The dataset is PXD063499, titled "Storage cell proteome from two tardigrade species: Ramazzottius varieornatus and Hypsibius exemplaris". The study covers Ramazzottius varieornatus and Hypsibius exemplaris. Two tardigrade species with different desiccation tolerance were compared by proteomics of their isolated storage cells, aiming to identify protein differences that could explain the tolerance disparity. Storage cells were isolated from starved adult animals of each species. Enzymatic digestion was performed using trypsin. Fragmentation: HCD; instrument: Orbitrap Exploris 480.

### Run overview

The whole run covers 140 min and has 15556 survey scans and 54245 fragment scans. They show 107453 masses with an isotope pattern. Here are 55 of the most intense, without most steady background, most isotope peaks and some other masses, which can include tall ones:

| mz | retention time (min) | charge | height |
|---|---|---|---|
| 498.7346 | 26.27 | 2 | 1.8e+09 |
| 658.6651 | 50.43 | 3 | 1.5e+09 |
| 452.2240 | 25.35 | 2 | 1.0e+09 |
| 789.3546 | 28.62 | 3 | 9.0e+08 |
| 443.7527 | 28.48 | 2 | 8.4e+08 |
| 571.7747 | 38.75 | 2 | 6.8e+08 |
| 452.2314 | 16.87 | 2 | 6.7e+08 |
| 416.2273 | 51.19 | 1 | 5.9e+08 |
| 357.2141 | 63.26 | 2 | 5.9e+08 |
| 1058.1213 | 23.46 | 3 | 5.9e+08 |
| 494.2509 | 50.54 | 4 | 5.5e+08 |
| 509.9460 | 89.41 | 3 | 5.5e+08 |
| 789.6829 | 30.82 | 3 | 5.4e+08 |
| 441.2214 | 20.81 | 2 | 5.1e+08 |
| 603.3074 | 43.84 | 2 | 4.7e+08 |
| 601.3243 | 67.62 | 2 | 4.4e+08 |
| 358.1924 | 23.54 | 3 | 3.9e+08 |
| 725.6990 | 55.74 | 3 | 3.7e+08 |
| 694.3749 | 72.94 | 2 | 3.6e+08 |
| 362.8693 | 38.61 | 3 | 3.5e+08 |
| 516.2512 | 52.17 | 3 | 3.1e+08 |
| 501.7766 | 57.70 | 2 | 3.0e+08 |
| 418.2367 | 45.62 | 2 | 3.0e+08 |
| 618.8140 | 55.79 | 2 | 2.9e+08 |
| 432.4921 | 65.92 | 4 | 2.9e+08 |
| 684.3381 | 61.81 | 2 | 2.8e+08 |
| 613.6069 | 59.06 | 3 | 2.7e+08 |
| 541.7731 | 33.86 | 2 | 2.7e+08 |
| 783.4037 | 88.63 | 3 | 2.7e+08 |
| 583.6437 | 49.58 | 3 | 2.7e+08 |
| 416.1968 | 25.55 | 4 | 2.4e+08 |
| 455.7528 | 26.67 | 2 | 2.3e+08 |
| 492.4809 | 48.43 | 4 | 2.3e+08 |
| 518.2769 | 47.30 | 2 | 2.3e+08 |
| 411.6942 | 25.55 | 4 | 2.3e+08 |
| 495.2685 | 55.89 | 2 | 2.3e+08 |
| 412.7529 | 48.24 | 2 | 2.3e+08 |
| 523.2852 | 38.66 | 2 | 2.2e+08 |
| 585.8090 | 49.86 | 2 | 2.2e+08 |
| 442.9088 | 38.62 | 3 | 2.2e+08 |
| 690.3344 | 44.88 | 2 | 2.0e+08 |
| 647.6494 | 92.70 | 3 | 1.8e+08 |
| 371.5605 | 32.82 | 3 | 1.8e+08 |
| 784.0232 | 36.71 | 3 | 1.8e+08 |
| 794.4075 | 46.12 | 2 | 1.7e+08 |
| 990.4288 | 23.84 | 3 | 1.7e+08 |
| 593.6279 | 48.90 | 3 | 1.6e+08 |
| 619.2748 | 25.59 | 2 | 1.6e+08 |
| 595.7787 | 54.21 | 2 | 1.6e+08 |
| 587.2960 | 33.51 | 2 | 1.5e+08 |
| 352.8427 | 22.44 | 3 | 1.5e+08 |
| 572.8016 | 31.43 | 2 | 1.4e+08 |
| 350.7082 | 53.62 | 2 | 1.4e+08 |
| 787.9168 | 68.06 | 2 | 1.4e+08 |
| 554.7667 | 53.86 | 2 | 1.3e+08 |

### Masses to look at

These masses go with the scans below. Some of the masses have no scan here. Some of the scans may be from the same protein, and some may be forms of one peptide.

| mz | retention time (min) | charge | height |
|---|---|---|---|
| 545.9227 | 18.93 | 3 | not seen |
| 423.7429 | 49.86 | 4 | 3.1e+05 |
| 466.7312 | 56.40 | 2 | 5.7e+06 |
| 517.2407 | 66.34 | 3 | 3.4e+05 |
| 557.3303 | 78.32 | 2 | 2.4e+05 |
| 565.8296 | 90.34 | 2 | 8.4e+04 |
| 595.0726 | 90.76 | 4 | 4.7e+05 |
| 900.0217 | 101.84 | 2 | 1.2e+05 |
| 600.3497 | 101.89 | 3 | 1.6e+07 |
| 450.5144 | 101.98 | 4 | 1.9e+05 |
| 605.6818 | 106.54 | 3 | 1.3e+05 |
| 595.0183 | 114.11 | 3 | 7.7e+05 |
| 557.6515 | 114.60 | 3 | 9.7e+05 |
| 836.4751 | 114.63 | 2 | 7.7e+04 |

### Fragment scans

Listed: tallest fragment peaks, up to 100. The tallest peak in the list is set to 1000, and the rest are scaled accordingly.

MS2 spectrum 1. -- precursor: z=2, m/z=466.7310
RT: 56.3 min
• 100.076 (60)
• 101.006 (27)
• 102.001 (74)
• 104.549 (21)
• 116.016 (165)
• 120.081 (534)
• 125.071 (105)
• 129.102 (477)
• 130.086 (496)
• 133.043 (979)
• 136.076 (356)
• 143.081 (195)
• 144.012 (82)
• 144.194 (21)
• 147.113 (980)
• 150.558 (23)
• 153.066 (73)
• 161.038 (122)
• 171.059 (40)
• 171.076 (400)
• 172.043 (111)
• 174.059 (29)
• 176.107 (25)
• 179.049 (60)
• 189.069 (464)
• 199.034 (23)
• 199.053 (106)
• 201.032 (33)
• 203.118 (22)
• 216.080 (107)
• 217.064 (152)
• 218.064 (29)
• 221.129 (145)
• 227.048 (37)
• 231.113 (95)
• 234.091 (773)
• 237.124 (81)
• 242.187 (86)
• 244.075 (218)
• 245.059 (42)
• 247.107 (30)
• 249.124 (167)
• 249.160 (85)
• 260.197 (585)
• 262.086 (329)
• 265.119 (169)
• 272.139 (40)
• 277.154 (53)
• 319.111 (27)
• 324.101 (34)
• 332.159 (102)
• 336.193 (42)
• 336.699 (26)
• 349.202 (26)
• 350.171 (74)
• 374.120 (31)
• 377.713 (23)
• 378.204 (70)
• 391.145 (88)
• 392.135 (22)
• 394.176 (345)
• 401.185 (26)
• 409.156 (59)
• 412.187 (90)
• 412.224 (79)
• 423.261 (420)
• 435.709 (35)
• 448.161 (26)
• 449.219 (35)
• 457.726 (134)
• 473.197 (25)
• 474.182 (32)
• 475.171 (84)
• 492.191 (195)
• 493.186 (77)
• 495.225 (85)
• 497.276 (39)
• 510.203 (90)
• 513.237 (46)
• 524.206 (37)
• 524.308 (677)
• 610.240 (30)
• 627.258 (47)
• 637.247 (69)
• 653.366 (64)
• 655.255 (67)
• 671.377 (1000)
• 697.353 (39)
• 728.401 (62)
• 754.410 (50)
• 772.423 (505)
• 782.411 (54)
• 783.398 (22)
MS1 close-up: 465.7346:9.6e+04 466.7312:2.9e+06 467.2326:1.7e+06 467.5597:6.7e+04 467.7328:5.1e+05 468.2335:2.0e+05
Proposed peptides:
#1 C(+57.02)TFTYLK	0.99
Protein: Vitellogenin (RvY_01073-1, A0A1D1UL42)
Fragment annotation:
147.113	y1+
260.197	y2+
423.261	y3+
524.308	y4+
671.377	y5+
336.193	y5++
772.423	y6+
262.086	b2+
409.156	b3+
510.203	b4+
129.102	y1-H2O+
130.086	y1-NH3+
242.187	y2-H2O+
653.366	y5-H2O+
754.410	y6-H2O+
377.713	y6-H2O++
378.204	y6-NH3++
244.075	b2-H2O+
391.145	b3-H2O+
492.191	b4-H2O+
655.255	b5-H2O+
133.043	a1+
234.091	a2+
457.726	precursor-H2O++
221.129	int. TF-CO
231.113	int. TF-H2O
237.124	int. TY-CO
247.107	int. TY-H2O
249.124	int. TF
249.160	int. YL-CO
265.119	int. TY
277.154	int. YL
332.159	int. TFT-H2O
350.171	int. TFT
394.176	int. FTY-H2O
412.187	int. FTY
513.237	int. TFTY
120.081	immonium F
136.076	immonium Y

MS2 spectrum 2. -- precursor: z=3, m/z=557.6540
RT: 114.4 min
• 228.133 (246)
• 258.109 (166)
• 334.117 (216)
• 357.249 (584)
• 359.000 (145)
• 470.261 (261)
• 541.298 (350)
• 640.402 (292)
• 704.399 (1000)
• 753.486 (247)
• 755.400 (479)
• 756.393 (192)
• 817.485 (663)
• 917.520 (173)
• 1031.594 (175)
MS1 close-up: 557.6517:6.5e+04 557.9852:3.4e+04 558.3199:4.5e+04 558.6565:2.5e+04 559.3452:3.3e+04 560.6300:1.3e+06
Proposed peptides:
#1 LEGAVAVDVLSM(+15.99)LPLK	0.90
Protein: Vitellogenin (RvY_01073-1, A0A1D1UL42)
Fragment annotation:
357.249	y3+
704.399	y6+
817.485	y7+
470.261	b5+
541.298	b6+
755.400	b8+
640.402	y6-CH4SO+
753.486	y7-CH4SO+
228.133	int. GAV
258.109	int. EGA

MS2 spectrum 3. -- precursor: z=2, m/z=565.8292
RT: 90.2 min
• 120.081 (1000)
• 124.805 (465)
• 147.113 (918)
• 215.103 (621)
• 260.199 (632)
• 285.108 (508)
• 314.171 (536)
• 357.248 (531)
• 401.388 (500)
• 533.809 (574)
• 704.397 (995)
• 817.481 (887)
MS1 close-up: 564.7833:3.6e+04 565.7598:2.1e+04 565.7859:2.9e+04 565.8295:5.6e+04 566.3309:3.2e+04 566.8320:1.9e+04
Against scan 2, the neutral mass is about 540.30 Da lighter. Shared peaks include that scan's y3+, y6+ and y7+. Shifted by that mass: scan 2's b8+ to 215.103 (b2+ here).
Proposed peptides:
#1 VDVLSM(+15.99)LPLK	0.99
Protein: Vitellogenin (RvY_01073-1, A0A1D1UL42)
Fragment annotation:
147.113	y1+
260.199	y2+
357.248	y3+
704.397	y6+
817.481	y7+
215.103	b2+
314.171	b3+

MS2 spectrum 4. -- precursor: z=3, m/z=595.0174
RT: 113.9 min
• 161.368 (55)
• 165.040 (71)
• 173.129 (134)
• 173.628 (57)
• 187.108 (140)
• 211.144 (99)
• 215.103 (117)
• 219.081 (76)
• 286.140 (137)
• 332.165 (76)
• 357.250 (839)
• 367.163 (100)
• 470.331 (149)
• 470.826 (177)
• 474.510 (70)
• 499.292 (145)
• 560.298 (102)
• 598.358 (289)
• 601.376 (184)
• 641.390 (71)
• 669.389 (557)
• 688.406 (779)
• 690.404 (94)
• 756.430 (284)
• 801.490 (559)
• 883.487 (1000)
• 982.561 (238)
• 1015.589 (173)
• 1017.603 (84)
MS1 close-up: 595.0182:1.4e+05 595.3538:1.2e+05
Proposed peptides:
#1 KLEGAVAVDVLSMLPLK	0.99
Protein: Vitellogenin (RvY_01073-1, A0A1D1UL42)
Fragment annotation:
357.250	y3+
470.331	y4+
601.376	y5+
688.406	y6+
801.490	y7+
1015.589	y9+
499.292	b5+
598.358	b6+
669.389	b7+
883.487	b9+
982.561	b10+
187.108	int. VD-CO
211.144	int. LP
215.103	int. VD
219.081	int. SM
286.140	int. AVD
332.165	int. LSM

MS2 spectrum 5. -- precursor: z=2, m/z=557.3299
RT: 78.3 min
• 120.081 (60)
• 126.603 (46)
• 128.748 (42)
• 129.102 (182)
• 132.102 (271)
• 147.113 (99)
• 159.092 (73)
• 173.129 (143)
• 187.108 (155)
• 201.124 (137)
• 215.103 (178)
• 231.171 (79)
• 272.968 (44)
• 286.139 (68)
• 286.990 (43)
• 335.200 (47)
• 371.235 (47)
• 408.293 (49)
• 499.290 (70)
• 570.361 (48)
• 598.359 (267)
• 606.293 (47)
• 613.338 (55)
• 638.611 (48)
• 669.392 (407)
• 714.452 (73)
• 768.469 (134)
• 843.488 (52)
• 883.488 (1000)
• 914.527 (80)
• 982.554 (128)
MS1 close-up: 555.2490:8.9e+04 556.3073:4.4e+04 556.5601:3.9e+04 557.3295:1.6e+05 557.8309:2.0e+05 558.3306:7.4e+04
Relative to scan 4, the neutral mass is about 669.39 Da lighter. Recurring here: that scan's b5+, b6+, b7+, b9+ and b10+. Moved by the same mass: that scan's y7+ to 132.102 (y1+ here).
Proposed peptides:
#1 KLEGAVAVDVL	0.99
Protein: Vitellogenin (RvY_01073-1, A0A1D1UL42)
Fragment annotation:
132.102	y1+
231.171	y2+
371.235	b3+
499.290	b5+
598.359	b6+
669.392	b7+
335.200	b7++
768.469	b8+
883.488	b9+
982.554	b10+
570.361	a6+
187.108	int. VD-CO
215.103	int. VD
286.139	int. AVD

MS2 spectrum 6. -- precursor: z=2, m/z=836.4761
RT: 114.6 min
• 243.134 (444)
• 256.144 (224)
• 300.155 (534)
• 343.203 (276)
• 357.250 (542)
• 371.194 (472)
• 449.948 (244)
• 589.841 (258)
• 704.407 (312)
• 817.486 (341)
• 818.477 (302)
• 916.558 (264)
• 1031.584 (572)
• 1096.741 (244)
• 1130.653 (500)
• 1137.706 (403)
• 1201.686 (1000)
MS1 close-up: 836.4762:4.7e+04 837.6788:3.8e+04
Proposed peptides:
#1 LEGAVAVDVLSM(+15.99)LPLK isolated at M+1	0.99
Protein: Vitellogenin (RvY_01073-1, A0A1D1UL42)
Fragment annotation:
357.250	y3+
704.407	y6+
817.486	y7+
916.558	y8+
1031.584	y9+
1130.653	y10+
1201.686	y11+
243.134	b2+
300.155	b3+
371.194	b4+

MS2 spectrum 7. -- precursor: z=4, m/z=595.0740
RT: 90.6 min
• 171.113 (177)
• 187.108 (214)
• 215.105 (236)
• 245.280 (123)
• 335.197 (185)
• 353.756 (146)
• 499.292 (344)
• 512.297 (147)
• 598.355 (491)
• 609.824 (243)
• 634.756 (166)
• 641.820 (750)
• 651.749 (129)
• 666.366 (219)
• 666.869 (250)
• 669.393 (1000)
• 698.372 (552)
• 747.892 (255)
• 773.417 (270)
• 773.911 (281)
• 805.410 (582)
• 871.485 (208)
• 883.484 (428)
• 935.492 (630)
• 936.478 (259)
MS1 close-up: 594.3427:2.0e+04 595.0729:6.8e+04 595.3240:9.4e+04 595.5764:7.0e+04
Compared with scan 4, this peptide measures about 594.24 Da heavier. Shared peaks include scan 4's b5+, b6+, b7+ and b9+.
Proposed peptides:
#1 KLEGAVAVDVLSM(+15.99)LPLKM(+15.99)DTSK	0.90
Protein: Vitellogenin (RvY_01073-1, A0A1D1UL42)
Fragment annotation:
335.197	y3+
935.492	y8+
641.820	y11++
698.372	y12++
747.892	y13++
805.410	y14++
499.292	b5+
598.355	b6+
669.393	b7+
883.484	b9+
871.485	y8-CH4SO+
609.824	y11-CH4SO++
666.366	y12-CH4SO++
773.417	y14-CH4SO++
171.113	int. AV
187.108	int. VD-CO
215.105	int. VD
666.869	y12-CH4SO++ 13C

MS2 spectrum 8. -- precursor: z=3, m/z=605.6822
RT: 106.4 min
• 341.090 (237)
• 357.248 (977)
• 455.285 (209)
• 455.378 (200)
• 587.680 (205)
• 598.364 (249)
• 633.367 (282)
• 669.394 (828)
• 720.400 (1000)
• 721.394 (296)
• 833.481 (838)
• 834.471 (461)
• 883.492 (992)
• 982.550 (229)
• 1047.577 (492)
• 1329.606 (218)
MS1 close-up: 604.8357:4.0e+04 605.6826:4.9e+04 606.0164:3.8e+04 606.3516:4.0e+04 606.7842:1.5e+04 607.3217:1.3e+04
Against scan 4, this peptide measures about 31.99 Da heavier. Recurring here: that scan's b6+, b7+, b9+, b10+ and y3+. Moved by the same mass: scan 4's y5+ to 633.367, y6+ to 720.400, y7+ to 833.481, y9+ to 1047.577.
Proposed peptides:
#1 KLEGAVAVDVLSM(+31.99)LPLK	0.85
#2 something else	0.15
Protein: Vitellogenin (RvY_01073-1, A0A1D1UL42)
Fragment annotation:
357.248	y3+
633.367	y5+
720.400	y6+
833.481	y7+
1047.577	y9+
598.364	b6+
669.394	b7+
883.492	b9+
982.550	b10+
721.394	b14-NH3++

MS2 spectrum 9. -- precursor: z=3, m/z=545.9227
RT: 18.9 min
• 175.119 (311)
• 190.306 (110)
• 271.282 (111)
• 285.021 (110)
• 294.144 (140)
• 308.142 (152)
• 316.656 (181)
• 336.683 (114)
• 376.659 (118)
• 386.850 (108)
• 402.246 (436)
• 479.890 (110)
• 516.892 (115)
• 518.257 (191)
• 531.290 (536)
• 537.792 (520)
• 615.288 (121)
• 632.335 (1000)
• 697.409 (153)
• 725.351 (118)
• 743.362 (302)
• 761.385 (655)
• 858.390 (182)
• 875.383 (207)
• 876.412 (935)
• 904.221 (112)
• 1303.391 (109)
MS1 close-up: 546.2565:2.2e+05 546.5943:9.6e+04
Proposed peptides:
#1 KTSSNNQDETENLR	0.99
Protein: Vitellogenin (RvY_01073-1, A0A1D1UL42)
Fragment annotation:
175.119	y1+
402.246	y3+
531.290	y4+
632.335	y5+
761.385	y6+
876.412	y7+
518.257	b5+
316.656	b6++
875.383	b8+
743.362	y6-H2O+
858.390	y7-H2O+
308.142	b6-NH3++

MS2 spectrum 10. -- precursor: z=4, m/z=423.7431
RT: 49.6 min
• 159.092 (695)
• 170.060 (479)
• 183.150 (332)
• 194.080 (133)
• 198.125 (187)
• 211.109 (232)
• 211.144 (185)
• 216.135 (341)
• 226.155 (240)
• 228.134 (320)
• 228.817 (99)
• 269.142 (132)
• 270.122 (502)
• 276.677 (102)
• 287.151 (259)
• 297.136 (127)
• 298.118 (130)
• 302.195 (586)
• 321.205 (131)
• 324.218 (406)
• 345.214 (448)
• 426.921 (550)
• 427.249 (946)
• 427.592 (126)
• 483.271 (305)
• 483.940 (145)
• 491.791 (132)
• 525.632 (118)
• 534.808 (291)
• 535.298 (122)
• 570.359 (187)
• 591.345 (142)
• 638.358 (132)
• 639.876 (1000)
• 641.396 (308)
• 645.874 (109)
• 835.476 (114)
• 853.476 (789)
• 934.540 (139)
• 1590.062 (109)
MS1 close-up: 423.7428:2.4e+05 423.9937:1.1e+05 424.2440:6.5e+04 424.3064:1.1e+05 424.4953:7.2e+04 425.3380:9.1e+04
Proposed peptides:
#1 VQWPLSKPDAPKPTK	0.99
Protein: Vitellogenin (RvY_01073-1, A0A1D1UL42)
Fragment annotation:
345.214	y3+
570.359	y5+
641.396	y6+
321.205	y6++
853.476	y8+
427.249	y8++
534.808	y10++
591.345	y11++
639.876	y12++
426.921	y12+++
228.134	b2+
276.677	y5-H2O++
835.476	y8-H2O+
211.109	b2-NH3+
183.150	int. PL-CO
198.125	int. SK-H2O
211.144	int. PL
216.135	int. SK
226.155	int. KP
159.092	immonium W

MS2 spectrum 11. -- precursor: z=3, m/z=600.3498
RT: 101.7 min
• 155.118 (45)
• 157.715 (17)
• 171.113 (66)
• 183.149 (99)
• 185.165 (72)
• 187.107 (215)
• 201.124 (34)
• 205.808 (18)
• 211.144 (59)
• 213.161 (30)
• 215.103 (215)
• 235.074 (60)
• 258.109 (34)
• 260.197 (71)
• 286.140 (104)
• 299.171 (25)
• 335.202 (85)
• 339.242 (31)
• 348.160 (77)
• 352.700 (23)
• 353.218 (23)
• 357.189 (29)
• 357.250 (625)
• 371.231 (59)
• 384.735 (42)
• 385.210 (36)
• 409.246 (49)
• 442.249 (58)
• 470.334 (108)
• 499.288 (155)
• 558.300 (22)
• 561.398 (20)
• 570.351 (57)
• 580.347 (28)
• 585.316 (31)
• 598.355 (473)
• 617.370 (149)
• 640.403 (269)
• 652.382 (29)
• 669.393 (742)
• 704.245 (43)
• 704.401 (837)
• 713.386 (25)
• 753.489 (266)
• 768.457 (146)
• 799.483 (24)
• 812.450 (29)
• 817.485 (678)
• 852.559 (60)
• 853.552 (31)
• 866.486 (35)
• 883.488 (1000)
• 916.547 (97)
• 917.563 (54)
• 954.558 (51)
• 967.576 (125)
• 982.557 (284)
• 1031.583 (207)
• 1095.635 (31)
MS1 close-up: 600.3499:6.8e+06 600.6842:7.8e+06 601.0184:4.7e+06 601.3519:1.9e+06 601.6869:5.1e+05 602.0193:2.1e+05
Relative to scan 4, this peptide measures about 16.00 Da heavier. The peaks in common include that scan's b5+, b6+, b7+, b9+, b10+, y3+ and y4+. Moved by the same mass: that scan's y5+ to 617.370, y6+ to 704.401, y7+ to 817.485, y9+ to 1031.583.
Proposed peptides:
#1 KLEGAVAVDVLSM(+15.99)LPLK	0.99
Protein: Vitellogenin (RvY_01073-1, A0A1D1UL42)
Fragment annotation:
260.197	y2+
357.250	y3+
470.334	y4+
617.370	y5+
704.401	y6+
352.700	y6++
817.485	y7+
409.246	y7++
916.547	y8+
1031.583	y9+
371.231	b3+
499.288	b5+
598.355	b6+
669.393	b7+
335.202	b7++
768.457	b8+
384.735	b8++
883.488	b9+
442.249	b9++
982.557	b10+
1095.635	b11+
339.242	y3-H2O+
640.403	y6-CH4SO+
753.489	y7-CH4SO+
799.483	y7-H2O+
852.559	y8-CH4SO+
967.576	y9-CH4SO+
353.218	b3-H2O+
580.347	b6-H2O+
713.386	b14-NH3++
954.558	a10+
171.113	int. AV
183.149	int. LP-CO
185.165	int. VL-CO
187.107	int. VD-CO
201.124	int. LS
211.144	int. LP
213.161	int. VL
215.103	int. VD
235.074	int. SM(+15.99)
258.109	int. EGA
286.140	int. AVD
299.171	int. GAVA
348.160	int. LSM(+15.99)
385.210	int. VAVD

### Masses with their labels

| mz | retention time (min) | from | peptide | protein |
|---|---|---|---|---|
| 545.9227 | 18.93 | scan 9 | KTSSNNQDETENLR | Vitellogenin (A0A1D1UL42) |
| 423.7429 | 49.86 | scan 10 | VQWPLSKPDAPKPTK | Vitellogenin (A0A1D1UL42) |
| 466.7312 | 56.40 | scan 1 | C(+57.02)TFTYLK | Vitellogenin (A0A1D1UL42) |
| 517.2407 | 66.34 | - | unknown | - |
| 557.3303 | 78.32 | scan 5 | KLEGAVAVDVL | Vitellogenin (A0A1D1UL42) |
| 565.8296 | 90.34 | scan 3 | VDVLSM(+15.99)LPLK | Vitellogenin (A0A1D1UL42) |
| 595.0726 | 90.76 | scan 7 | KLEGAVAVDVLSM(+15.99)LPLKM(+15.99)DTSK | Vitellogenin (A0A1D1UL42) |
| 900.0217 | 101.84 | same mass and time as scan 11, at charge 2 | KLEGAVAVDVLSM(+15.99)LPLK | Vitellogenin (A0A1D1UL42) |
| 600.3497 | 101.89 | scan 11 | KLEGAVAVDVLSM(+15.99)LPLK | Vitellogenin (A0A1D1UL42) |
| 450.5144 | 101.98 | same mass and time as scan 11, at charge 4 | KLEGAVAVDVLSM(+15.99)LPLK | Vitellogenin (A0A1D1UL42) |
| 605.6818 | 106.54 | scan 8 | KLEGAVAVDVLSM(+31.99)LPLK | Vitellogenin (A0A1D1UL42) |
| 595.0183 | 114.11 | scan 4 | KLEGAVAVDVLSMLPLK | Vitellogenin (A0A1D1UL42) |
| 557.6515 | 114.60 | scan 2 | LEGAVAVDVLSM(+15.99)LPLK | Vitellogenin (A0A1D1UL42) |
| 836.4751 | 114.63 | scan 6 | LEGAVAVDVLSM(+15.99)LPLK isolated at M+1 | Vitellogenin (A0A1D1UL42) |

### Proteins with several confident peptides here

- Scans 1, 2, 3, 4, 5, 6, 7, 8, 9, 10 and 11: 8 peptides of Vitellogenin (RvY_01073-1, A0A1D1UL42). These scans cover residues 497-503, 510-531 and 580-608 of its 1785 residues.